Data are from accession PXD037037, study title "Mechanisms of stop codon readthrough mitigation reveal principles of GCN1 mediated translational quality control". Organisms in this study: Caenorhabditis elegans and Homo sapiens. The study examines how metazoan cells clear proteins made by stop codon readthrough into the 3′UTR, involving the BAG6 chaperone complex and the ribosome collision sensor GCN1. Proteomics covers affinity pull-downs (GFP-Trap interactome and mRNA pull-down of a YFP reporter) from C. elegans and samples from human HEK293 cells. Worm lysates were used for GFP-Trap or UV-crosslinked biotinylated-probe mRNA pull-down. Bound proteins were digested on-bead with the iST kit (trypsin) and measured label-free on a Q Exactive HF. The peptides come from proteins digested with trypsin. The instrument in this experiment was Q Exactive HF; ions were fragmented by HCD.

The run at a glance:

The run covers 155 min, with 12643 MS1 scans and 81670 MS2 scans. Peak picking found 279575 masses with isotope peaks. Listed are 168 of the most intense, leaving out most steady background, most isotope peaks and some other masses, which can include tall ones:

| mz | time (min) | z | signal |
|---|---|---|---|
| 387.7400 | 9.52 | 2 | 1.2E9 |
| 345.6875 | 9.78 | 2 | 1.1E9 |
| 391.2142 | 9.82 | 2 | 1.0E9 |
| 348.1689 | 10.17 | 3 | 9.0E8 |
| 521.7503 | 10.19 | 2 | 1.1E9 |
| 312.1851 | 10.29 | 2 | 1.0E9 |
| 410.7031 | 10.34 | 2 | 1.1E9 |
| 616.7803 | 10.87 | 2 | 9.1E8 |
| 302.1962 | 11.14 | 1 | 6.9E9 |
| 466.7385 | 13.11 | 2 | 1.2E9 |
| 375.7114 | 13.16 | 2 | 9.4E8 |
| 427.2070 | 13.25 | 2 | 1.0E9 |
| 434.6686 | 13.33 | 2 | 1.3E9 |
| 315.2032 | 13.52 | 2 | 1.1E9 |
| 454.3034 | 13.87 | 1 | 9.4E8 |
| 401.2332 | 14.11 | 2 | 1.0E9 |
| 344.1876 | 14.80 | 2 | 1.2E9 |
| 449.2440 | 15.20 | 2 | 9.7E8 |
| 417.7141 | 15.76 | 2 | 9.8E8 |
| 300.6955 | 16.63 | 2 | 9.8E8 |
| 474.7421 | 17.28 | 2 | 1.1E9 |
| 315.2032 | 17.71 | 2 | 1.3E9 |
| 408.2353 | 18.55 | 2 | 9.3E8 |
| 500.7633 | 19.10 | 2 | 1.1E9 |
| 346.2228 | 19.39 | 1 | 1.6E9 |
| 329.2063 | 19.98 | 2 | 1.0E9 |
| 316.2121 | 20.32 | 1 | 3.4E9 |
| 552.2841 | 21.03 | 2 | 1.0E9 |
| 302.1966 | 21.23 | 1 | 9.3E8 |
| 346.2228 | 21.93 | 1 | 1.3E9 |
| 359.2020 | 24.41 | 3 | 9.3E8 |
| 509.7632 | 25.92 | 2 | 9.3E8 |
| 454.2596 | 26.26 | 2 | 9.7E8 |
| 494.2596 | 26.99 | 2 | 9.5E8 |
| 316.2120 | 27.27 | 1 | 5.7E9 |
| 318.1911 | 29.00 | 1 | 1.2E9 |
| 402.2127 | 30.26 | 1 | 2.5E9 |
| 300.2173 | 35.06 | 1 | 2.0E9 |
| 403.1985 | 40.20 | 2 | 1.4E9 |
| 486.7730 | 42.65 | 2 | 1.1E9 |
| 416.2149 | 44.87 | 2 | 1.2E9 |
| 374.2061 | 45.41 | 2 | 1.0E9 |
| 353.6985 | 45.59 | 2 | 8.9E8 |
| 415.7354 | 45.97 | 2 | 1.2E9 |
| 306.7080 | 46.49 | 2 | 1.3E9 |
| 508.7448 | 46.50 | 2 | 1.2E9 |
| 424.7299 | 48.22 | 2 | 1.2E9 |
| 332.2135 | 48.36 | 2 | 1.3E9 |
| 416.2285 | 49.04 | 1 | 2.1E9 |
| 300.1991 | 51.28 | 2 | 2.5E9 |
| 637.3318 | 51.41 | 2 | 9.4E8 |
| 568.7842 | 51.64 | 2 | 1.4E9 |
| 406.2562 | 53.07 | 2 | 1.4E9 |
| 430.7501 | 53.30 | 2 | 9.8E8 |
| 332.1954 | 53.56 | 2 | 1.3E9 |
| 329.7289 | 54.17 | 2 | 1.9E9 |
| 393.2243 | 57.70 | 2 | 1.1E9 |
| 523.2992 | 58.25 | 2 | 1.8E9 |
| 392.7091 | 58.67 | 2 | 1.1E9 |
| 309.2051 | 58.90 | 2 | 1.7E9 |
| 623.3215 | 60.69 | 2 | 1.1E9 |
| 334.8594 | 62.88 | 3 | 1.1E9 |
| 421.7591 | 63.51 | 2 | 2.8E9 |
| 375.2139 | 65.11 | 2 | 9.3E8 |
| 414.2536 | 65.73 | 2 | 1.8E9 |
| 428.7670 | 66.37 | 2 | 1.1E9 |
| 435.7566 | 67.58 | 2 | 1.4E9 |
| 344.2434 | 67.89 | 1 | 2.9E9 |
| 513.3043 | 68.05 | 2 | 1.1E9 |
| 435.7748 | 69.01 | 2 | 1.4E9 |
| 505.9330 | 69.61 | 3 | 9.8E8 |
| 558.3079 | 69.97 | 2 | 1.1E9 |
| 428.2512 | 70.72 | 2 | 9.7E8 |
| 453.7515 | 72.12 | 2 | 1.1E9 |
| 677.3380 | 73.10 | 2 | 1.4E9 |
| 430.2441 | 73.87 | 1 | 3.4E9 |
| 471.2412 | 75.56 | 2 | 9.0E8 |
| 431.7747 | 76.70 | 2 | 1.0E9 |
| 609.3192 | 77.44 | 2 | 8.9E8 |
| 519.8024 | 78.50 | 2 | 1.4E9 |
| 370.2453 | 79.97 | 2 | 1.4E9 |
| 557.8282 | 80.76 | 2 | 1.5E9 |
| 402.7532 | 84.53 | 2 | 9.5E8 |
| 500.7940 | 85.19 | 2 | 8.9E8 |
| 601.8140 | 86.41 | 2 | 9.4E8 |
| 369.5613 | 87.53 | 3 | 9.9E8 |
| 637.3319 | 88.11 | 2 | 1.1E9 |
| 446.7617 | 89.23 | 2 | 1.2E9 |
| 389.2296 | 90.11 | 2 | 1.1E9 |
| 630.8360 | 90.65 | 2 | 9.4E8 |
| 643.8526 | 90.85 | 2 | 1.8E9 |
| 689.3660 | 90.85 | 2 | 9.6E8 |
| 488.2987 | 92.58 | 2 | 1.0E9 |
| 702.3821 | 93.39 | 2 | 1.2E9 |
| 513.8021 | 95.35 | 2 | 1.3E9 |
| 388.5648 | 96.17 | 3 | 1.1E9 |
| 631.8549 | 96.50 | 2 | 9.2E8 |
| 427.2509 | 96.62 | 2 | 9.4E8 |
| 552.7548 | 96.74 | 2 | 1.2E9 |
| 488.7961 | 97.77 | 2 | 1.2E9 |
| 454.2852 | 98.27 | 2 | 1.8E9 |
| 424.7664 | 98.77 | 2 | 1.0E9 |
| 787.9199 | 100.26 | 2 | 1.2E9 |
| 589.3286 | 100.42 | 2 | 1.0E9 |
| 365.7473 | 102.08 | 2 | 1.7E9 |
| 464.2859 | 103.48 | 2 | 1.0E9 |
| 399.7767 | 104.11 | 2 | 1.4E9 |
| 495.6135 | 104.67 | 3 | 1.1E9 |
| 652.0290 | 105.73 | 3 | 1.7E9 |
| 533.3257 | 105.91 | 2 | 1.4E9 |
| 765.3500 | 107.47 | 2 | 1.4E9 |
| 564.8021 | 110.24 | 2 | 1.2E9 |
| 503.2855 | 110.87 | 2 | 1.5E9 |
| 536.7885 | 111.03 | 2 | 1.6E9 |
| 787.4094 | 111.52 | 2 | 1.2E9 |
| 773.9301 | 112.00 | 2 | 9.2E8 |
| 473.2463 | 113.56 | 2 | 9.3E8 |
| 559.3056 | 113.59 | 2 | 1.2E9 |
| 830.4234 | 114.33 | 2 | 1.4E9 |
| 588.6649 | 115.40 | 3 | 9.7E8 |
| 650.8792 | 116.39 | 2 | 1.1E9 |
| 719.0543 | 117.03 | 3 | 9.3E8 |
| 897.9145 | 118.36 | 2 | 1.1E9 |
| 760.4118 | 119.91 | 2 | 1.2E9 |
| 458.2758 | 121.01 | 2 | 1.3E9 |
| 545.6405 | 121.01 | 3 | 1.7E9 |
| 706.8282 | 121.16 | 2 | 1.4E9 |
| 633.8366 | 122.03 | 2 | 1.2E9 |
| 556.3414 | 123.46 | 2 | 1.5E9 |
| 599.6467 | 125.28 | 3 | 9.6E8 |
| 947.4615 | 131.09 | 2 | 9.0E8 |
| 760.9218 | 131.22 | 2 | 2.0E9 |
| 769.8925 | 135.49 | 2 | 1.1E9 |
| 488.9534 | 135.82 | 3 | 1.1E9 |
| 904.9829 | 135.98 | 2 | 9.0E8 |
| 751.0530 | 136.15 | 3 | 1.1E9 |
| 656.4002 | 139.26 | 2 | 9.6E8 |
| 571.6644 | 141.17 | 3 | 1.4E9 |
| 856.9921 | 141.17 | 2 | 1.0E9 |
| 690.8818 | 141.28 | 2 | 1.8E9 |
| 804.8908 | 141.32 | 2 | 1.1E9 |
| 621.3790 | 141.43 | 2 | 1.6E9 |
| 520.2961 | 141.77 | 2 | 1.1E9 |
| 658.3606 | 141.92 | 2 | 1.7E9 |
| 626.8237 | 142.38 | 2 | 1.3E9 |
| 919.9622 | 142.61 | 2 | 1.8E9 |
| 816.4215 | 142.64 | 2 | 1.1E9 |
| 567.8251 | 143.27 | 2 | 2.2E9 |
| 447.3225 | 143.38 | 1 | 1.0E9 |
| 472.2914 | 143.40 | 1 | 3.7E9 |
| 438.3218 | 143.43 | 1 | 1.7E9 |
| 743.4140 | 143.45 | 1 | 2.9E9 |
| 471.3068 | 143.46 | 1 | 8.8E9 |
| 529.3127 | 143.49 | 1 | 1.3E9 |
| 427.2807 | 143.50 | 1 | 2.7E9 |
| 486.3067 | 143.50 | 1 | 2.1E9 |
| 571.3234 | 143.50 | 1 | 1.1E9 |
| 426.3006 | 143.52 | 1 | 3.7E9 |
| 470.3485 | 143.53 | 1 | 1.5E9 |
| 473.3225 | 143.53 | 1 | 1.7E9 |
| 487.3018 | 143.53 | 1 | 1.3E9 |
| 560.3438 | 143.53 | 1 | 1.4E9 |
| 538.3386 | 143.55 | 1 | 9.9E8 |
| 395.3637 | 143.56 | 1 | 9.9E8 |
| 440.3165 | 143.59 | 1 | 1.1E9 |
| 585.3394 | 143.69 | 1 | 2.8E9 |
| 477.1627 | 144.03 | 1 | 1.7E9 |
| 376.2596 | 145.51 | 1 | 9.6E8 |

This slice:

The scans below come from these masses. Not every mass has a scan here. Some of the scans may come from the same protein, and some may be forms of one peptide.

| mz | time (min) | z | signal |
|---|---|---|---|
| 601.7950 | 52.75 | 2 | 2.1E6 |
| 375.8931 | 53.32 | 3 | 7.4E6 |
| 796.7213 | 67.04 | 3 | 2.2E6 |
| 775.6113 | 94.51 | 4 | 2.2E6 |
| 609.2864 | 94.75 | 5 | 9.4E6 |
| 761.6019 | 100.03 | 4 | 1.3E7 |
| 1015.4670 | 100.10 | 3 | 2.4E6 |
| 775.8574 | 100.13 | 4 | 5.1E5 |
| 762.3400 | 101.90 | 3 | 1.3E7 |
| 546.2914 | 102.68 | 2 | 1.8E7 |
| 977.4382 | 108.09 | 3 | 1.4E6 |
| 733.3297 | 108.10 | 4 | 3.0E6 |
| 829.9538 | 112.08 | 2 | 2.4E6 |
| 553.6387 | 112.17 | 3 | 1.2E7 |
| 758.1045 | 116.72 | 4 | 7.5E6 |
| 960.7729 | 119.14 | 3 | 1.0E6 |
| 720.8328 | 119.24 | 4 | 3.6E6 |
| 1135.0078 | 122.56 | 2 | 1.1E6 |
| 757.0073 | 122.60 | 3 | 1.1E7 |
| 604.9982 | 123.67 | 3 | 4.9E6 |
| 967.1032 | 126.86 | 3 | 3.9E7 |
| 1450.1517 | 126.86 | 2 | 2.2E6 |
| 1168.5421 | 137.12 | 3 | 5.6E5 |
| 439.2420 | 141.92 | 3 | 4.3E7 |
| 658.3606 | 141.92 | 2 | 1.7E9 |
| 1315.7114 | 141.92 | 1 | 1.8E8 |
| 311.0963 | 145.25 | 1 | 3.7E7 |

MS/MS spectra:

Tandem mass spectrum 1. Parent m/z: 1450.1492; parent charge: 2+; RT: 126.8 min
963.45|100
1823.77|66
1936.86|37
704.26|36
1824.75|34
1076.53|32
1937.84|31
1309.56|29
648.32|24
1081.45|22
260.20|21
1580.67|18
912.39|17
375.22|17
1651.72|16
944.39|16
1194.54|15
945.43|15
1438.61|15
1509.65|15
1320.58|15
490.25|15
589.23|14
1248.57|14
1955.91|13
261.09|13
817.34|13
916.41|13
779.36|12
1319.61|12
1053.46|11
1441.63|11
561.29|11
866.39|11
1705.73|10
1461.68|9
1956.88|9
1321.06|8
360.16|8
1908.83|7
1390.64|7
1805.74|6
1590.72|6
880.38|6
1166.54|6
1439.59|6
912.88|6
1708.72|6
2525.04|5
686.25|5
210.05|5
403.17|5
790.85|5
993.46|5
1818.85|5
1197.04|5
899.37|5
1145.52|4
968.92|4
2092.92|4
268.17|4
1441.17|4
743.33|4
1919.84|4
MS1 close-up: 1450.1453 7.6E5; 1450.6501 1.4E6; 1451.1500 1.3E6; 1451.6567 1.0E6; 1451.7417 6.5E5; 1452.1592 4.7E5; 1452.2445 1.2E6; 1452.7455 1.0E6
Sequence: no confident match

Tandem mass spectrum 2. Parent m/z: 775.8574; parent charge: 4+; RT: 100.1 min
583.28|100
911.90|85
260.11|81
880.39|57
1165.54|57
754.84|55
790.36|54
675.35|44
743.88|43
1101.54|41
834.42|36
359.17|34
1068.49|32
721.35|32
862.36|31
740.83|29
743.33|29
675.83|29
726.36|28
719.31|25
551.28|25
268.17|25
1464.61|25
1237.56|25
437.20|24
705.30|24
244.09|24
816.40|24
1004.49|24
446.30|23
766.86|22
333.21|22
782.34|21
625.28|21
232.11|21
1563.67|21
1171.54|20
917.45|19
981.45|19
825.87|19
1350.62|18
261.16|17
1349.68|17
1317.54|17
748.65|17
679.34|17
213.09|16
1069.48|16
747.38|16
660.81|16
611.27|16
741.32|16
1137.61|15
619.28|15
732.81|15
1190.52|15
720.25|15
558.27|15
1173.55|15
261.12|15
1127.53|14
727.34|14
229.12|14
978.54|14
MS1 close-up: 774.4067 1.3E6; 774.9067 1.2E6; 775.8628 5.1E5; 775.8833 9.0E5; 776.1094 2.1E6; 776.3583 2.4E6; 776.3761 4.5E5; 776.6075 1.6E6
Sequence: VC(cam)VFGDQHHLDEAAAGDIPSM(ox)SADDLK(cm)K
Match confidence: favoured
Could also be: VC(cam)VFGDQHHLDEAAAGDIPSM(ox)SADDLKK(cm) (outside chance)
Source protein: Large ribosomal subunit protein uL1 (rpl-10a, Q9N4I4), if the peptide is right
Assigned peaks (first sequence): internal-LD at 229.12, a2 at 232.11, internal-DQ at 244.09, b2 at 260.11, y2 at 333.21, b3 at 359.17, y3 at 446.30, y10-CH4SO^2 at 551.28, y10^2 at 583.28, b12^2 at 719.31, b13^2 at 754.84, b14^2 at 790.36, b15^2 at 825.87, y7 at 834.42, b17^2 at 911.90, y8 at 981.45, y9-CH4SO at 1004.49, y9 at 1068.49, y10 at 1165.54

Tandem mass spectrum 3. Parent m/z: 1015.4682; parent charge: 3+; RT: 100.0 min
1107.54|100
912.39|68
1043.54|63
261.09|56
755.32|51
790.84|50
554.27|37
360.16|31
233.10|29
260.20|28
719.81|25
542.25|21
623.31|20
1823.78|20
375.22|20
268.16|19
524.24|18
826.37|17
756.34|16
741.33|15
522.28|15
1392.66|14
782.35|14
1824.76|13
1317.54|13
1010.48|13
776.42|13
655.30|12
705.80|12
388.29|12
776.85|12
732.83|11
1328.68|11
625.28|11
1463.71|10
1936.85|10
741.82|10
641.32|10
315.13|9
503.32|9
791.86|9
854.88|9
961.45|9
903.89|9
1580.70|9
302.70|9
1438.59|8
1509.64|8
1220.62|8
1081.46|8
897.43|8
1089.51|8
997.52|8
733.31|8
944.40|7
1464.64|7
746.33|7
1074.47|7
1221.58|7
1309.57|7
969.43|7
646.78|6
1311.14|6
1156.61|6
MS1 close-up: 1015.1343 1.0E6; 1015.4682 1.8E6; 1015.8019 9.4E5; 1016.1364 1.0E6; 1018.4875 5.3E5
Sequence: VC(cam)VFGDQ(deam)HHLDEAAAGDIPSM(ox)SADDLKK isolated at M+1
Match confidence: probable
Source protein: Large ribosomal subunit protein uL1 (rpl-10a, Q9N4I4)
Assigned peaks: internal-AAGD at 315.13, y3 at 388.29, y4 at 503.32, y10-CH4SO^2 at 522.28, y10^2 at 554.27, b11-NH3^2 at 646.78, b11^2 at 655.30, b12^2 at 719.81, b13-H2O^2 at 746.33, b13^2 at 755.32, y7 at 776.42, b14^2 at 790.84, b15^2 at 826.37, b16^2 at 854.88, b17^2 at 912.39, b8 at 944.40, y9 at 1010.48, y10-CH4SO at 1043.54, b9 at 1081.46, y10-H2O at 1089.51, y10 at 1107.54, y11 at 1220.62, b11 at 1309.57, y13 at 1392.66, b12 at 1438.59, y14 at 1463.71, b13 at 1509.64, b14 at 1580.70, b17 at 1823.78, b18 at 1936.85

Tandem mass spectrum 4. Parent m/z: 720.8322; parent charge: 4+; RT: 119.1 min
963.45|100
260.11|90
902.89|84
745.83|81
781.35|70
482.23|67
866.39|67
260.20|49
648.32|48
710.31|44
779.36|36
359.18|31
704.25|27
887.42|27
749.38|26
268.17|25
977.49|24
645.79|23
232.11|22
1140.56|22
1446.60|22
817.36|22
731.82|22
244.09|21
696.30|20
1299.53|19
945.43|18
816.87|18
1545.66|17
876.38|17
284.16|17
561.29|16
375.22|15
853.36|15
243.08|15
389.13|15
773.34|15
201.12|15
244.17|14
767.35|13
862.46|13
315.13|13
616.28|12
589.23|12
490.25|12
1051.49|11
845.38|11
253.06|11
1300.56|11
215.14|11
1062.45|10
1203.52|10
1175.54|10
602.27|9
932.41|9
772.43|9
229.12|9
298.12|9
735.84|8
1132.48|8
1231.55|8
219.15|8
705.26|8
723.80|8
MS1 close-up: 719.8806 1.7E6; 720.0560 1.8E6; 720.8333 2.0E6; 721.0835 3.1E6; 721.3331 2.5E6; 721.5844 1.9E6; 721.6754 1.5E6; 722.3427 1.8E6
Sequence: VC(cam)VFGD(-h2o)QHHLDEAAAGDIPSMSADDLK
Match confidence: favoured
Could also be: VC(cam)VFGDQHHLD(-h2o)EAAAGDIPSMSADDLK (outside chance)
Source protein: Large ribosomal subunit protein uL1 (rpl-10a, Q9N4I4), if the peptide is right
Assigned peaks (first sequence): internal-LD-CO at 201.12, internal-LD at 229.12, a2 at 232.11, internal-AGD at 244.09, b2 at 260.11, y2 at 260.20, internal-AAGD at 315.13, b3 at 359.18, y3 at 375.22, internal-SADD at 389.13, y9^2 at 482.23, y4 at 490.25, y5 at 561.29, internal-PSMSAD at 589.23, b17^3 at 602.27, y12-NH3^2 at 616.28, b11^2 at 645.79, y6 at 648.32, b12^2 at 710.31, b13^2 at 745.83, y7 at 779.36, b14^2 at 781.35, b15^2 at 816.87, b15^2+i at 817.36, b16^2 at 845.38, y8 at 866.39, b17^2 at 902.89, y9-H2O at 945.43, y9 at 963.45, b20^2 at 1051.49, b9 at 1062.45, b10 at 1175.54, y12-NH3 at 1231.55

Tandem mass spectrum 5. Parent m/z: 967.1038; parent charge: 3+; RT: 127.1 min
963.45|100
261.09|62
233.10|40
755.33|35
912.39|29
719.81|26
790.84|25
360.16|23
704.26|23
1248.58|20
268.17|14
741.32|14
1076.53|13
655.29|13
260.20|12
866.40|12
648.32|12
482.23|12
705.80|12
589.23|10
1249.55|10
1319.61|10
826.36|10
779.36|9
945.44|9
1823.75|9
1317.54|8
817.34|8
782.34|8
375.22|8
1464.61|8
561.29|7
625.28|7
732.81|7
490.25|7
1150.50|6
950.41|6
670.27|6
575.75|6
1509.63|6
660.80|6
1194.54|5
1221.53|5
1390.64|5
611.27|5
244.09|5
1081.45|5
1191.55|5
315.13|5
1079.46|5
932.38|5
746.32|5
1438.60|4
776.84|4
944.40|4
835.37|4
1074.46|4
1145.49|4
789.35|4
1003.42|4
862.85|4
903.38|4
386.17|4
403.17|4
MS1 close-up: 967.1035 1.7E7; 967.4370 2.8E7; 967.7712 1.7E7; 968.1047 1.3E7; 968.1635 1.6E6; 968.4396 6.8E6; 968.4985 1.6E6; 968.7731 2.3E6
Sequence: unidentified

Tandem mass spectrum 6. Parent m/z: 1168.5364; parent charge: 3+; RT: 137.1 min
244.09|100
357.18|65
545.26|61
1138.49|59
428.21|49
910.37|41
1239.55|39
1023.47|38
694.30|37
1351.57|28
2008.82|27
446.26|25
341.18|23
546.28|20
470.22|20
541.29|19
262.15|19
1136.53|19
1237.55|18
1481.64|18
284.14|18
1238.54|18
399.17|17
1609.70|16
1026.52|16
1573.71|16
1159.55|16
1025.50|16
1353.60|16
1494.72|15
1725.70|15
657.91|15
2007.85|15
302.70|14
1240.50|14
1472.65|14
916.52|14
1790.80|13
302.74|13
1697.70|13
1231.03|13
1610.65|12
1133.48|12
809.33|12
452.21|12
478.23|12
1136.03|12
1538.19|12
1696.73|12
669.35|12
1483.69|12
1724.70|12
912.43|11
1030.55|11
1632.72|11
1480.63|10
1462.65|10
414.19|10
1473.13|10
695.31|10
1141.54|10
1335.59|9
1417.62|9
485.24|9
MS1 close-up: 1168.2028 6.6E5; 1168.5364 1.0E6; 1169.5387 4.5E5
Sequence: DQLALQDQLPDKEPWDEEN(deam)VDLTDSESESR isolated at M+1
Match confidence: uncertain
Could also be: DQLALQDQ(deam)LPDKEPWDEENVDLTDSESESR isolated at M+1 (outside chance); DQLALQDQLPDKEPWDEENVDLTDSESESR isolated at M+2 (outside chance)
Source protein: Sodium-dependent transporter snf-5 (snf-5, G5EBM5)
Assigned peaks (first sequence): b2 at 244.09, y2 at 262.15, internal-PW at 284.14, internal-PDK at 341.18, b3 at 357.18, internal-PWD at 399.17, b4 at 428.21, internal-PDKE at 470.22, y4 at 478.23, internal-LQDQ at 485.24, b5 at 541.29, b6 at 669.35, y6 at 694.30, y7 at 809.33, y8 at 910.37, b8 at 912.43, y9 at 1023.47, y19^2 at 1133.48, y10 at 1138.49, y21-NH3^2 at 1231.03, y11 at 1237.55, y21^2 at 1239.55, y23-NH3^2 at 1351.57, y24^2 at 1417.62, y25-H2O^2 at 1472.65, y25-NH3^2 at 1473.13, y13 at 1481.64, b13 at 1494.72, y26^2 at 1538.19, y27^2 at 1573.71, y14 at 1610.65, y15 at 1725.70, y17 at 2008.82

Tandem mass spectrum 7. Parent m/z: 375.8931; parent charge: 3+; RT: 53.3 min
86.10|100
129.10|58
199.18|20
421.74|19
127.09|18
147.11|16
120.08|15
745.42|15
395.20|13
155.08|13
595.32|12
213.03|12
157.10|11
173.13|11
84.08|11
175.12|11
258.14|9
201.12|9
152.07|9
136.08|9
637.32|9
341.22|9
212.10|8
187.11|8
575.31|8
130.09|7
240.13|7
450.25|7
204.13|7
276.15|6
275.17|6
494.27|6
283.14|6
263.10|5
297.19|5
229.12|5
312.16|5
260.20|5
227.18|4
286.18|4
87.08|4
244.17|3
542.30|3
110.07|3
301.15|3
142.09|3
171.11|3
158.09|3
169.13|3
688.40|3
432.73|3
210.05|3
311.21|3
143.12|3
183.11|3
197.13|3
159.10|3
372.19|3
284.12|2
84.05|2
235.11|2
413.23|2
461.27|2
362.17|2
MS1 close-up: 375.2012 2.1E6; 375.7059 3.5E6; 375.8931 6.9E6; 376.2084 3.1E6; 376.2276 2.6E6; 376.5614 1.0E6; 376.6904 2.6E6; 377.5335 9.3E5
Sequence: ILGPGLNK(cm)AGK
Match confidence: favoured
Source protein: Large ribosomal subunit protein uL1 (rpl-10a, Q9N4I4) (or a close relative), if the peptide is right
Assigned peaks: imm(K-NH3) at 84.08, imm(L/I) at 86.10, y1-H2O at 129.10, y1-NH3 at 130.09, y1 at 147.11, y2-NH3 at 187.11, a2 at 199.18, y2 at 204.13, internal-GPG at 212.10, b2 at 227.18, y3-NH3 at 258.14, y3 at 275.17, internal-NK(cm)A at 372.19, y8-NH3^2 at 413.23, y8^2 at 421.74, y9^2 at 450.25, y4 at 461.27, y5 at 575.31, y6 at 688.40, y7 at 745.42

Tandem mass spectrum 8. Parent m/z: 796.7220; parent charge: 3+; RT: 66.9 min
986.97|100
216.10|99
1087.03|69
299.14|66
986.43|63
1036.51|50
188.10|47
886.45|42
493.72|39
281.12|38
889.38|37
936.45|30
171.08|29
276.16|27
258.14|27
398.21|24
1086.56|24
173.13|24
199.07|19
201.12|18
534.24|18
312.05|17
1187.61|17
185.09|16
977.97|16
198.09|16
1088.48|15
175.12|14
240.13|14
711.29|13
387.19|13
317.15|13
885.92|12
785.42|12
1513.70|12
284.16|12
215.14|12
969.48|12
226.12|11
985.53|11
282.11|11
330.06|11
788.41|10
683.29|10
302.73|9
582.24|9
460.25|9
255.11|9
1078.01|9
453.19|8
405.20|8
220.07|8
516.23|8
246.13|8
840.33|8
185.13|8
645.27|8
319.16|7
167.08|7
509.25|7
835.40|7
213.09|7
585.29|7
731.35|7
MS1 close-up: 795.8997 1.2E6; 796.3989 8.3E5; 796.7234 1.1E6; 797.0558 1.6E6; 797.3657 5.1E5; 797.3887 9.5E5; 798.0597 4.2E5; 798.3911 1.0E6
Sequence: NTTVTTTRPTLDTPPEEEEEK
Match confidence: secure
Source protein: Sodium-dependent transporter snf-5 (snf-5, G5EBM5)
Assigned peaks: internal-TV-CO at 173.13, a2 at 188.10, b2-H2O at 198.09, b2-NH3 at 199.07, internal-TV at 201.12, internal-TL at 215.14, b2 at 216.10, y2-H2O at 258.14, y2 at 276.16, b3-H2O at 299.14, b3 at 317.15, y3-H2O at 387.19, b4-H2O at 398.21, y3 at 405.20, internal-TTTR at 460.25, y8^2 at 493.72, y4-H2O at 516.23, y4 at 534.24, internal-PPEEE at 582.24, y5-H2O at 645.27, y14^2 at 835.40, y15^2 at 885.92, y7 at 889.38, y16^2 at 936.45, y17-H2O^2 at 977.97, y8 at 986.43, y17^2 at 986.97, y18^2 at 1036.51, y19-H2O^2 at 1078.01, y19^2 at 1087.03, y13 at 1513.70

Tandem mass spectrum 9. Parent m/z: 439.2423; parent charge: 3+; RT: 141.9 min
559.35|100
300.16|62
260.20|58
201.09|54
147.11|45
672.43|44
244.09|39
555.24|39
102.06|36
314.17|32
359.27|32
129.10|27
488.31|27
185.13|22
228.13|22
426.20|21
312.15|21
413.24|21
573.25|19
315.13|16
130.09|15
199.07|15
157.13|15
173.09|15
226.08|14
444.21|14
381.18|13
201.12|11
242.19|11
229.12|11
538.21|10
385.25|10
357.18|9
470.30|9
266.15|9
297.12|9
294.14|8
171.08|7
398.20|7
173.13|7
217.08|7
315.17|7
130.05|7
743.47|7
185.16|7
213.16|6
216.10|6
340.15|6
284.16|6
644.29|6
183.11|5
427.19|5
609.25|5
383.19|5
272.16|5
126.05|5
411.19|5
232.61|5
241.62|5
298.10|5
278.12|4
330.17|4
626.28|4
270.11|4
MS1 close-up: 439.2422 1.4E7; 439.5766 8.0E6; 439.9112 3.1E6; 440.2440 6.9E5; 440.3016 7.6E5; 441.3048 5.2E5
Sequence: ESLNEAIAEVLK
Match confidence: secure
Source protein: Large ribosomal subunit protein uL1 (rpl-10a, Q9N4I4)
Assigned peaks: a1 at 102.06, y1-H2O at 129.10, y1-NH3 at 130.09, y1 at 147.11, internal-AI-CO at 157.13, internal-EA-CO at 173.09, internal-SL-CO at 173.13, internal-SL-H2O at 183.11, internal-AI at 185.13, internal-VL-CO at 185.16, b2-H2O at 199.07, internal-EA at 201.09, internal-SL at 201.12, internal-VL at 213.16, internal-NE-CO at 216.10, b2 at 217.08, internal-NE-H2O at 226.08, internal-LN at 228.13, internal-EV at 229.12, y2-H2O at 242.19, internal-NE at 244.09, y2 at 260.20, internal-NEA-H2O at 297.12, internal-AEV at 300.16, b3-H2O at 312.15, internal-EAI at 314.17, internal-NEA at 315.13, b3 at 330.17, internal-LNE at 357.18, y3 at 359.27, internal-IAEV at 413.24, b4-H2O at 426.20, b4 at 444.21, y4-H2O at 470.30, y4 at 488.31, b5-H2O at 555.24, y5 at 559.35, b5 at 573.25, b6-H2O at 626.28, b6 at 644.29, y6 at 672.43, y7 at 743.47

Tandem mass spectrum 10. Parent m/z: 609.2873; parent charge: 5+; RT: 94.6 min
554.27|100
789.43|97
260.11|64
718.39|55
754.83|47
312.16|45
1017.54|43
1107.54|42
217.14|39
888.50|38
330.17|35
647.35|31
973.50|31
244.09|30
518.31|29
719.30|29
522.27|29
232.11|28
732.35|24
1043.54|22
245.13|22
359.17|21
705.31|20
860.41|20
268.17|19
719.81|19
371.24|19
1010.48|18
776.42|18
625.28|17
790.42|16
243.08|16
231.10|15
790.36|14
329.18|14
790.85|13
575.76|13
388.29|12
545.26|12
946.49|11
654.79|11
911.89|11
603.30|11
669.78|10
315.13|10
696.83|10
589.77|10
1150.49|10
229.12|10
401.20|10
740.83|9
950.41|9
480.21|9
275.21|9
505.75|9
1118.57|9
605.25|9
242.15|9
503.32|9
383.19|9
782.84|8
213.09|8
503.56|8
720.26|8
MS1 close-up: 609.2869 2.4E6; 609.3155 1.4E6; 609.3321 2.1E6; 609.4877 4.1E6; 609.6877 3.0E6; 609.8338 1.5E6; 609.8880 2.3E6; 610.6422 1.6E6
Sequence: VC(cam)VFGDQHHLDEAAAGDIPSM(ox)SADDLKK
Match confidence: probable
Source protein: Large ribosomal subunit protein uL1 (rpl-10a, Q9N4I4)
Assigned peaks: a2 at 232.11, internal-AGD at 244.09, b2 at 260.11, y2 at 275.21, internal-AAGD at 315.13, b3 at 359.17, internal-GDIP at 383.19, y3 at 388.29, y4 at 503.32, b13^3 at 503.56, y9^2 at 505.75, y10-CH4SO^2 at 522.27, y10^2 at 554.27, b11^2 at 654.79, y13^2 at 696.83, y14^2 at 732.35, b13^2 at 754.83, y7 at 776.42, b14^2 at 790.36, b17^2 at 911.89, y9-CH4SO at 946.49, y9 at 1010.48, y10-CH4SO at 1043.54, y10 at 1107.54

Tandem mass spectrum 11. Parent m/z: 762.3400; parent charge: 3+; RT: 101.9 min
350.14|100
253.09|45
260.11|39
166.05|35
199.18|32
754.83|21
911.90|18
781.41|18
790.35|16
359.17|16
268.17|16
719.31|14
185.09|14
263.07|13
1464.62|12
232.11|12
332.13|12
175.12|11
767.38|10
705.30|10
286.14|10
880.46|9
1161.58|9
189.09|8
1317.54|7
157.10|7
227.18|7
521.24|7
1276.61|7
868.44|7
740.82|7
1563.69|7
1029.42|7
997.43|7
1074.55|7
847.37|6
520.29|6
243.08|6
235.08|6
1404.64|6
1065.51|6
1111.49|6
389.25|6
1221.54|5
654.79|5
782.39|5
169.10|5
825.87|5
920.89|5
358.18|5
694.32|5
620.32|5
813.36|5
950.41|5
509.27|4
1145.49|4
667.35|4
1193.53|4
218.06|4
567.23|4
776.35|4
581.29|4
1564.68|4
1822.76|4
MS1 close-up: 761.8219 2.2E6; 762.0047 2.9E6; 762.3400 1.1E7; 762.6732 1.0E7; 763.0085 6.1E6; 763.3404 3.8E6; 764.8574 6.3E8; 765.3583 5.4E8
Against scan 10, this peptide measures about 757.40 Da lighter. The peaks in common include scan 10's b2, b3, b11^2, b13^2, b14^2 and b17^2. Moved by the same mass: scan 10's y9 to 253.09 (y2 here), y10 to 350.14 (y3 here).
Sequence: VC(cam)VFGDQHHLDEAAAGDIPSM(ox)
Match confidence: secure
Source protein: Large ribosomal subunit protein uL1 (rpl-10a, Q9N4I4)
Assigned peaks: internal-PS-CO at 157.10, y1 at 166.05, internal-PS at 185.09, y2-CH4SO at 189.09, a2 at 232.11, y2-H2O at 235.08, y2 at 253.09, b2 at 260.11, y3-CH4SO at 286.14, y3-H2O at 332.13, y3 at 350.14, b3 at 359.17, b11^2 at 654.79, b12^2 at 719.31, b13^2 at 754.83, b14^2 at 790.35, b15^2 at 825.87, b17^2 at 911.90, b17 at 1822.76

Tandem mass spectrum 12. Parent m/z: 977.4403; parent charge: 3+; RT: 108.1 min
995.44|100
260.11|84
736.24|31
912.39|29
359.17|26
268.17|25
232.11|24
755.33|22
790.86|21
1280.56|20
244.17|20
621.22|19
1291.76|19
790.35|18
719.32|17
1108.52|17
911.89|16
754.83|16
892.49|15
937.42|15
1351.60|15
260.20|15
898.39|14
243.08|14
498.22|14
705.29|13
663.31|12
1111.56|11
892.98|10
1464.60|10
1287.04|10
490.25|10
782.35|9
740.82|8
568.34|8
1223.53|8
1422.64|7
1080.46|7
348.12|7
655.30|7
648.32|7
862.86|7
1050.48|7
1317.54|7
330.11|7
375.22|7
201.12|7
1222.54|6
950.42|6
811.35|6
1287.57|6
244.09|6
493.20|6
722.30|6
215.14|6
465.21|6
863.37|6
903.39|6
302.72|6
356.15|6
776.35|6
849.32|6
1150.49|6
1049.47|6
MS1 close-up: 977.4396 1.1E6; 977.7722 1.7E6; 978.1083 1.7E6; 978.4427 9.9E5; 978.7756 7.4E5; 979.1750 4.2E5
Against scan 10, the neutral mass is about 112.10 Da lighter. Shared peaks include that scan's b2, b3, b13^2, b14^2 and b17^2. Moved by the same mass, divided by the ion's charge: scan 10's y9 to 898.39 (y8 here), y10 to 995.44 (y9 here), y10^2 to 498.22 (y9^2 here).
Sequence: VC(cam)VFGDQHHLDEAAAGDIPSM(diox)SADDLK
Match confidence: probable
Source protein: Large ribosomal subunit protein uL1 (rpl-10a, Q9N4I4)
Assigned peaks: a2 at 232.11, internal-DQ at 244.09, b2 at 260.11, y2 at 260.20, internal-PSM(diox)-H2O at 330.11, internal-PSM(diox) at 348.12, b3 at 359.17, y3 at 375.22, y4 at 490.25, y9^2 at 498.22, internal-PSM(diox)SAD at 621.22, y6 at 648.32, b12^2 at 719.32, b13^2 at 754.83, b13^2+i at 755.33, b14^2 at 790.35, b14^2+i at 790.86, y7 at 811.35, y8 at 898.39, b17-NH3^2 at 903.39, b17^2 at 911.89, b17^2+i at 912.39, y9 at 995.44, b9 at 1080.46, y10 at 1108.52, y12 at 1280.56, y13 at 1351.60, y14 at 1422.64

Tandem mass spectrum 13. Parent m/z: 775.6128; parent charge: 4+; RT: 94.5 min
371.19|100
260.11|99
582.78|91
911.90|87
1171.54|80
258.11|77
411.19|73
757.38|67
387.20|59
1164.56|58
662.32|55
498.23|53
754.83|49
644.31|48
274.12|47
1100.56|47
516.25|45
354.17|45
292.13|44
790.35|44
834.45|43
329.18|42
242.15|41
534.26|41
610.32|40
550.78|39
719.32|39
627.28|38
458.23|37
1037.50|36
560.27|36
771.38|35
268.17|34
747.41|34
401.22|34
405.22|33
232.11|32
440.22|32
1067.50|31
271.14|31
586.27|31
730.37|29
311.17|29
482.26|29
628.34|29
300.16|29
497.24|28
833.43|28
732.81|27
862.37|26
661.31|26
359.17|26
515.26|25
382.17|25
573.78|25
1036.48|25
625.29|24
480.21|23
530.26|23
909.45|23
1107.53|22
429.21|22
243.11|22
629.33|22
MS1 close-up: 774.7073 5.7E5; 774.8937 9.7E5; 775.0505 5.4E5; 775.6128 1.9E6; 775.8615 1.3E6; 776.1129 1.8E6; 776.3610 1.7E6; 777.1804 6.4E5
Sequence: VC(cam)VFGDQHHLDEAAAGDIPSM(ox)SADDLK(cam)K
Match confidence: outside chance
Source protein: Large ribosomal subunit protein uL1 (rpl-10a, Q9N4I4), if the peptide is right
Assigned peaks: a2 at 232.11, b2 at 260.11, internal-AAAG at 271.14, y5-H2O^2 at 329.18, b3 at 359.17, y9^2 at 534.26, y10-CH4SO^2 at 550.78, y10-H2O^2 at 573.78, y10^2 at 582.78, b12^2 at 719.32, b13^2 at 754.83, b14^2 at 790.35, b17^2 at 911.90, y9 at 1067.50, y10-CH4SO at 1100.56, y10 at 1164.56

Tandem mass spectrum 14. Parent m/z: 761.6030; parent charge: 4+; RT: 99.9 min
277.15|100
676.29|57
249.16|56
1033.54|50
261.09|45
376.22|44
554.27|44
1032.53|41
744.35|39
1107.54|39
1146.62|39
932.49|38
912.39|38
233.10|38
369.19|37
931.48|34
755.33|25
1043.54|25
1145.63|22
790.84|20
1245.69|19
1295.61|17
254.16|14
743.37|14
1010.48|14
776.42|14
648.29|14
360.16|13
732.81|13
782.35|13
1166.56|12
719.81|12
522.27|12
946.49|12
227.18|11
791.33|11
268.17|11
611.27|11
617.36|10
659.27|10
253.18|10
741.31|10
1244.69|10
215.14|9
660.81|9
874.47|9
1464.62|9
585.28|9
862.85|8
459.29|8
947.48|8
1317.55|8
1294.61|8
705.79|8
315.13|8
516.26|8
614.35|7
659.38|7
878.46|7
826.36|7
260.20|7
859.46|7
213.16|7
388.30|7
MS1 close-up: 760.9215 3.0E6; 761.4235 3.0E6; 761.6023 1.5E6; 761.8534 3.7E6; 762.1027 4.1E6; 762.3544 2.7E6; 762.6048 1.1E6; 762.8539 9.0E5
Sequence: unidentified

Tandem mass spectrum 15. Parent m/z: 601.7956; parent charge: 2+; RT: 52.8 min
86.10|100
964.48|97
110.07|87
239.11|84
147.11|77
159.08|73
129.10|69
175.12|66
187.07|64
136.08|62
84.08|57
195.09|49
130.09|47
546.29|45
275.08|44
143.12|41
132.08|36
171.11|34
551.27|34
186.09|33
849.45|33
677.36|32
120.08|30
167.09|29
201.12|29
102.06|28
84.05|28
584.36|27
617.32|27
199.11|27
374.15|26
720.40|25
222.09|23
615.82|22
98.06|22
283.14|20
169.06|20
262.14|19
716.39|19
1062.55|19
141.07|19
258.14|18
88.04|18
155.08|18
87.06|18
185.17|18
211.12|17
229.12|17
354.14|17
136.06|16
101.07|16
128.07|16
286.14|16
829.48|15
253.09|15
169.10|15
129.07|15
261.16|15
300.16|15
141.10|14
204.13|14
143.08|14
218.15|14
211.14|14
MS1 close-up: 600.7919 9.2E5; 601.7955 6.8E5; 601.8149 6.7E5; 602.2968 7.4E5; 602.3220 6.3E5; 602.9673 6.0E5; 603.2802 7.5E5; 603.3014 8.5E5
Sequence: THDEAVEVFR
Match confidence: secure
Source protein: Mitochondrial scaffolding protein 1 (mics-1, Q22638)
Assigned peaks: imm(E-H2O) at 84.05, imm(D) at 88.04, imm(E) at 102.06, imm(H) at 110.07, imm(F) at 120.08, y1 at 175.12, a2 at 211.12, b2 at 239.11, internal-EAV at 300.16, b3 at 354.14, y9^2 at 551.27, y6 at 720.40, y7 at 849.45, y8 at 964.48

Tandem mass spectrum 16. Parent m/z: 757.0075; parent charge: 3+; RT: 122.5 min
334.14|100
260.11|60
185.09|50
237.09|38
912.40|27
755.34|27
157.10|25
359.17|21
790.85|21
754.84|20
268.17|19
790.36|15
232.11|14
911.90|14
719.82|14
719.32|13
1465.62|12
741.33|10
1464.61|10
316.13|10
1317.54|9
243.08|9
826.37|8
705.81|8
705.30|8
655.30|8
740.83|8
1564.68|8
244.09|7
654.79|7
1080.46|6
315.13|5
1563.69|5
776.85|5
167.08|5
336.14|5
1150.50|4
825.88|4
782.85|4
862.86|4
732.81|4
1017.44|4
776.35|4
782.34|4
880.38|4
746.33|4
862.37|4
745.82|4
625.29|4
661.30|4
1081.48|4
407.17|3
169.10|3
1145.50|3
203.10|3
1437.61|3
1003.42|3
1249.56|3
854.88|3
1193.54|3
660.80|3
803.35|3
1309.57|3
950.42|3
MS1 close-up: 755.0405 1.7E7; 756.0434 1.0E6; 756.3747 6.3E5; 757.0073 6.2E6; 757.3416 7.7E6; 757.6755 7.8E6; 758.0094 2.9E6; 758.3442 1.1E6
Relative to scan 11, this peptide measures about 16.00 Da lighter. The peaks in common include that scan's b2, b3, b11^2, b12^2, b13^2, b14^2, b15^2 and b17^2. Moved by the same mass: that scan's y2 to 237.09, y3 to 334.14.
Sequence: VC(cam)VFGDQHHLDEAAAGDIPSM
Match confidence: secure
Source protein: Large ribosomal subunit protein uL1 (rpl-10a, Q9N4I4)
Assigned peaks: internal-PS-CO at 157.10, internal-PS-H2O at 167.08, internal-PS at 185.09, a2 at 232.11, y2 at 237.09, internal-DQ at 244.09, b2 at 260.11, internal-AAGD at 315.13, y3-H2O at 316.13, y3 at 334.14, b3 at 359.17, internal-C(cam)VF at 407.17, b11^2 at 654.79, b11^2+i at 655.30, b12^2 at 719.32, b12^2+i at 719.82, b13-H2O^2 at 745.82, b13-NH3^2 at 746.33, b13^2 at 754.84, b13^2+i at 755.34, b14^2 at 790.36, b14^2+i at 790.85, b15^2 at 825.88, b15^2+i at 826.37, b17^2 at 911.90, b17^2+i at 912.40, b9 at 1080.46, b10 at 1193.54, b12 at 1437.61

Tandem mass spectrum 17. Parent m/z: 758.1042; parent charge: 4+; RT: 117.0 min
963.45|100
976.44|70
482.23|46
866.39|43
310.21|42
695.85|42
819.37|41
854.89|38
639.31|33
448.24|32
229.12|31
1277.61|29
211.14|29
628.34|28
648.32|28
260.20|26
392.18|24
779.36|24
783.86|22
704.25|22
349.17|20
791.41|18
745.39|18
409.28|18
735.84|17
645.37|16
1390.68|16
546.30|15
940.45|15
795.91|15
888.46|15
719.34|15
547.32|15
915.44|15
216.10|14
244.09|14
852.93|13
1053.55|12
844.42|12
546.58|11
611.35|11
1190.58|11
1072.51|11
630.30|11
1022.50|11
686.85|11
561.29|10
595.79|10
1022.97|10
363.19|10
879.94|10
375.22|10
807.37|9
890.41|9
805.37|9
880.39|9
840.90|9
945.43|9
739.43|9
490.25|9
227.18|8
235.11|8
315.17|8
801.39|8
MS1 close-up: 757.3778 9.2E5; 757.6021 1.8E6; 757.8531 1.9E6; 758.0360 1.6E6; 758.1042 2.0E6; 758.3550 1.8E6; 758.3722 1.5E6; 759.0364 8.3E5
Sequence: KVC(cam)VFGDQ(deam)HHLDEAAAGDIPSMSADDLK isolated at M+2
Match confidence: probable
Source protein: Large ribosomal subunit protein uL1 (rpl-10a, Q9N4I4)
Assigned peaks: b2-NH3 at 211.14, internal-LD at 229.12, internal-AGD at 244.09, y2 at 260.20, y3 at 375.22, y9^2 at 482.23, y4 at 490.25, b14^3 at 546.58, y5 at 561.29, y6 at 648.32, b12^2 at 719.34, y7 at 779.36, b13^2 at 783.86, b14^2 at 819.37, b15^2 at 854.89, y8 at 866.39, b16^2 at 890.41, y9-H2O at 945.43, y9 at 963.45, b18^2 at 976.44

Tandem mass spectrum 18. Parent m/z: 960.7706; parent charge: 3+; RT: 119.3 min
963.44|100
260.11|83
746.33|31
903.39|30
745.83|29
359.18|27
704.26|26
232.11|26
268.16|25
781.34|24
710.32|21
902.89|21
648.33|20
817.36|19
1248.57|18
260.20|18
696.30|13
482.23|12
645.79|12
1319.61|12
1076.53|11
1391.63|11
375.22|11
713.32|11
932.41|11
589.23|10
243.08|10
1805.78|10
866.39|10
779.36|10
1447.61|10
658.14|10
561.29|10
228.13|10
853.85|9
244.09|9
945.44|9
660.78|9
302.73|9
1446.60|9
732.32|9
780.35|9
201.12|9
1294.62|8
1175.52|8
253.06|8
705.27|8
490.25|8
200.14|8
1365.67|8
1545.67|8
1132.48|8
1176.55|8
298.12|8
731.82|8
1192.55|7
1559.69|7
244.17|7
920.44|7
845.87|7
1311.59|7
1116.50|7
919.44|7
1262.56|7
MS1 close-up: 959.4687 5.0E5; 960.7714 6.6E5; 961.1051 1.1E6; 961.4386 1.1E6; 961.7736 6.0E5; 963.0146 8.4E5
Compared with scan 12, the neutral mass is about 50.01 Da lighter. Recurring here: scan 12's b2, b3, y2, y3, y4 and y6.
Sequence: VC(cam)VFGD(-h2o)QHHLDEAAAGDIPSMSADDLK
Match confidence: uncertain
Could also be: VC(cam)VFGDQHHLD(-h2o)EAAAGDIPSMSADDLK (outside chance)
Source protein: Large ribosomal subunit protein uL1 (rpl-10a, Q9N4I4), if the peptide is right
Assigned peaks (first sequence): a2 at 232.11, internal-AGD at 244.09, b2 at 260.11, y2 at 260.20, b3 at 359.18, y3 at 375.22, y9^2 at 482.23, y4 at 490.25, y5 at 561.29, internal-PSMSAD at 589.23, b11^2 at 645.79, y6 at 648.33, b12^2 at 710.32, b13^2 at 745.83, b13^2+i at 746.33, y7 at 779.36, b14^2 at 781.34, y8 at 866.39, b17^2 at 902.89, b17^2+i at 903.39, y9-H2O at 945.44, y9 at 963.44, y10 at 1076.53, b10 at 1175.52, y12 at 1248.57, y13 at 1319.61

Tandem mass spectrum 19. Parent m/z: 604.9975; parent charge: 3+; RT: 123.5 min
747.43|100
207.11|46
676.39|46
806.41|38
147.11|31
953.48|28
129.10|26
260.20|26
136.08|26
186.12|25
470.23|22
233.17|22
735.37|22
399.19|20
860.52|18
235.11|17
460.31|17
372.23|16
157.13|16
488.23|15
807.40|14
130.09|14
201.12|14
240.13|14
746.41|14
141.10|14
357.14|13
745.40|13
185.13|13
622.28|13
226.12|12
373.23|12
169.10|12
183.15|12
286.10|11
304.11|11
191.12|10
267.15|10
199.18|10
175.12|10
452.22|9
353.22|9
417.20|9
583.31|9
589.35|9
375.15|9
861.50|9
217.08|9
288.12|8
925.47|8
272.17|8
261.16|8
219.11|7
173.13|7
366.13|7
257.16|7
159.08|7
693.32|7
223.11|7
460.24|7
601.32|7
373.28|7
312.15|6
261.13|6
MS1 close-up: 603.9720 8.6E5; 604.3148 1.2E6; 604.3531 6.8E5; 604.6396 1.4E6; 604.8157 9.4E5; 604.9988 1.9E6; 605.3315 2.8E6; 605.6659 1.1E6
Sequence: LAK(cam)SYDAFIASESLIK
Match confidence: favoured
Source protein: Large ribosomal subunit protein uL1 (rpl-10a, Q9N4I4), if the peptide is right
Assigned peaks: y1-H2O at 129.10, y1-NH3 at 130.09, imm(Y) at 136.08, y1 at 147.11, a2 at 157.13, internal-AS at 159.08, internal-SL-CO at 173.13, b2 at 185.13, internal-AF-CO at 191.12, internal-SL at 201.12, internal-SE at 217.08, internal-AF at 219.11, internal-FI-CO at 233.17, internal-AK(cam) at 257.16, y2 at 260.20, internal-FI at 261.16, internal-SES-H2O at 286.10, internal-SES at 304.11, b3-NH3 at 353.22, internal-SYD at 366.13, y3 at 373.28, internal-ASES at 375.15, internal-SESL at 417.20, y4 at 460.31, y5 at 589.35, y6 at 676.39, b6 at 735.37, y7 at 747.43, b7 at 806.41, b8 at 953.48

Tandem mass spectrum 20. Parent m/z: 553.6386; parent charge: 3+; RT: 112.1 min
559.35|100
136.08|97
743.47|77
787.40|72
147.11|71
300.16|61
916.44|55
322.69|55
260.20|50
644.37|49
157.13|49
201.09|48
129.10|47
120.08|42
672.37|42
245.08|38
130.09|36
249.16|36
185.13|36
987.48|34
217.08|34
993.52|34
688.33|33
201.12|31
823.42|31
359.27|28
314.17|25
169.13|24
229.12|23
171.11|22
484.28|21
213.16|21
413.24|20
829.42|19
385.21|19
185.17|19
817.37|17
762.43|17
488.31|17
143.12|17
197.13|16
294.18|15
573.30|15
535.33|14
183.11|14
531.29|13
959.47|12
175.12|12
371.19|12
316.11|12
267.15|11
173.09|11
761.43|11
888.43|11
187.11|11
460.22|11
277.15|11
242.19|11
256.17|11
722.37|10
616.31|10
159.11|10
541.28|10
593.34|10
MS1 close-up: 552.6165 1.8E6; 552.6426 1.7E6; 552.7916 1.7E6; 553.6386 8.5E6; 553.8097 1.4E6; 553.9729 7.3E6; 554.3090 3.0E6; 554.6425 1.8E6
Against scan 9, this peptide measures about 343.19 Da heavier. Shared peaks include that scan's y1, y2, y3, y4, y5 and y7. Moved by the same mass: that scan's b4 to 787.40 (b7 here), b5 to 916.44 (b8 here), b6 to 987.48 (b9 here).
Sequence: VSRESLN(deam)EAIAEVLK
Match confidence: secure
Source protein: Large ribosomal subunit protein uL1 (rpl-10a, Q9N4I4)
Assigned peaks: y1-H2O at 129.10, y1-NH3 at 130.09, y1 at 147.11, a2 at 159.11, b2 at 187.11, y2-H2O at 242.19, internal-AIA at 256.17, y2 at 260.20, internal-AEV at 300.16, internal-EAI at 314.17, internal-N(deam)EA at 316.11, y3 at 359.27, internal-EAIA at 385.21, internal-IAEV at 413.24, y4 at 488.31, b5-H2O at 541.28, y5 at 559.35, a6 at 644.37, b6 at 672.37, y7 at 743.47, b7 at 787.40, b8 at 916.44, b9 at 987.48

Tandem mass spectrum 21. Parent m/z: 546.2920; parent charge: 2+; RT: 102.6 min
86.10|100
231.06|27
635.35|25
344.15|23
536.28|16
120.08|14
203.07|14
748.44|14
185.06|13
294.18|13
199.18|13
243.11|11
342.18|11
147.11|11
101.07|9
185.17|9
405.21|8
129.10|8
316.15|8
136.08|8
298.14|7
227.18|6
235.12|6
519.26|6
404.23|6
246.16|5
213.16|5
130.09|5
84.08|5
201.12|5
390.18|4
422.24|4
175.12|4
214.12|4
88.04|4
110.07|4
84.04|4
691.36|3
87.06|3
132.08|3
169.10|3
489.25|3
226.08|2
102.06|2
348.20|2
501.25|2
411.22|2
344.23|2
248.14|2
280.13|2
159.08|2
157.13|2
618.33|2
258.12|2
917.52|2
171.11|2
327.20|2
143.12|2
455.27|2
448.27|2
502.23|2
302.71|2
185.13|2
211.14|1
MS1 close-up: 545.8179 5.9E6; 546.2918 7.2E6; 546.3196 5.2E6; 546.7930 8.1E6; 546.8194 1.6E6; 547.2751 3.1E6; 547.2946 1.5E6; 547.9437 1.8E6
Sequence: DDLLVNQFK
Match confidence: secure
Source protein: L51_S25_CI-B8 domain-containing protein (CELE_Y54G11A.17, C0Z3L6)
Assigned peaks: imm(Q-NH3) at 84.04, imm(K-NH3) at 84.08, imm(L/I) at 86.10, imm(N) at 87.06, a1 at 88.04, imm(Q) at 101.07, imm(F) at 120.08, y1-H2O at 129.10, y1-NH3 at 130.09, y1 at 147.11, internal-LV-CO at 185.17, internal-LL-CO at 199.18, a2 at 203.07, internal-LV at 213.16, internal-VN at 214.12, internal-LL at 227.18, b2 at 231.06, internal-NQ at 243.11, y2 at 294.18, a3 at 316.15, internal-LVN at 327.20, internal-VNQ at 342.18, b3 at 344.15, internal-NQF at 390.18, y3-H2O at 404.23, y3-NH3 at 405.21, y3 at 422.24, internal-VNQF at 489.25, y4-NH3 at 519.26, y4 at 536.28, y5-NH3 at 618.33, y5 at 635.35, y6 at 748.44

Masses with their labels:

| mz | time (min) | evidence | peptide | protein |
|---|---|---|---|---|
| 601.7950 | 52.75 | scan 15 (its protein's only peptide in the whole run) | THDEAVEVFR | mics-1 (rests on one peptide) |
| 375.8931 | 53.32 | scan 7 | ILGPGLNK(cm)AGK (uncertain) | rpl-10a (or a close relative), if the peptide is right |
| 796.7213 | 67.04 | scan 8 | NTTVTTTRPTLDTPPEEEEEK | snf-5 |
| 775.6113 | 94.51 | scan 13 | VC(cam)VFGDQHHLDEAAAGDIPSM(ox)SADDLK(cam)K (only a guess) | rpl-10a, if the peptide is right |
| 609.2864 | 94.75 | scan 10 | VC(cam)VFGDQHHLDEAAAGDIPSM(ox)SADDLKK | rpl-10a |
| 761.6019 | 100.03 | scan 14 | unlabelled | - |
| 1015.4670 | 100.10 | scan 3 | VC(cam)VFGDQ(deam)HHLDEAAAGDIPSM(ox)SADDLKK isolated at M+1 | rpl-10a |
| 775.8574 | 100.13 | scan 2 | VC(cam)VFGDQHHLDEAAAGDIPSM(ox)SADDLK(cm)K (uncertain) | rpl-10a, if the peptide is right |
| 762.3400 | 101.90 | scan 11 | VC(cam)VFGDQHHLDEAAAGDIPSM(ox) | rpl-10a |
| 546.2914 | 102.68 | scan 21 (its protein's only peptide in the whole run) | DDLLVNQFK | L51_S25_CI-B8 domain-containing protein (C0Z3L6) (rests on one peptide) |
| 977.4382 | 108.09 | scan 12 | VC(cam)VFGDQHHLDEAAAGDIPSM(diox)SADDLK | rpl-10a |
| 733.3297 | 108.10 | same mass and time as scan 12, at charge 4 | VC(cam)VFGDQHHLDEAAAGDIPSM(diox)SADDLK | rpl-10a |
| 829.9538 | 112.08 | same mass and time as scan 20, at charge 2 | VSRESLN(deam)EAIAEVLK | rpl-10a |
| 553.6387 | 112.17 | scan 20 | VSRESLN(deam)EAIAEVLK | rpl-10a |
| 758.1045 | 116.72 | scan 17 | KVC(cam)VFGDQ(deam)HHLDEAAAGDIPSMSADDLK isolated at M+2 | rpl-10a |
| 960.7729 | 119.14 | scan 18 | VC(cam)VFGD(-h2o)QHHLDEAAAGDIPSMSADDLK (uncertain) | rpl-10a, if the peptide is right |
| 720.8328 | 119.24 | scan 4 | VC(cam)VFGD(-h2o)QHHLDEAAAGDIPSMSADDLK (uncertain) | rpl-10a, if the peptide is right |
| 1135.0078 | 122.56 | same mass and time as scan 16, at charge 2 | VC(cam)VFGDQHHLDEAAAGDIPSM | rpl-10a |
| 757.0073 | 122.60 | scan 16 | VC(cam)VFGDQHHLDEAAAGDIPSM | rpl-10a |
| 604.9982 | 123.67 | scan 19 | LAK(cam)SYDAFIASESLIK (uncertain) | rpl-10a, if the peptide is right |
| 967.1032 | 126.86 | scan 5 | unlabelled | - |
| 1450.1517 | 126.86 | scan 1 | unlabelled | - |
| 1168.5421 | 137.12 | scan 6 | DQLALQDQLPDKEPWDEEN(deam)VDLTDSESESR isolated at M+1 (uncertain) | snf-5 |
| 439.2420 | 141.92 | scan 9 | ESLNEAIAEVLK | rpl-10a |
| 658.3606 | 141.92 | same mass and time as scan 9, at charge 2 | ESLNEAIAEVLK | rpl-10a |
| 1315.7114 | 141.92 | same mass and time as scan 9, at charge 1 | ESLNEAIAEVLK | rpl-10a |
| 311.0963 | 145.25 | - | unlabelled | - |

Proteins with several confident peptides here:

- Scans 3, 9, 10, 11, 12, 16, 17 and 20: 6 peptides of Large ribosomal subunit protein uL1 (rpl-10a, Q9N4I4). These scans cover residues 4-18 and 63-91 of its 216 residues. Scans 2, 4, 7, 13, 18 and 19 may belong here too.
- Scans 6 and 8: 2 peptides of Sodium-dependent transporter snf-5 (snf-5, G5EBM5). These scans cover residues 61-81 and 674-703 of its 728 residues.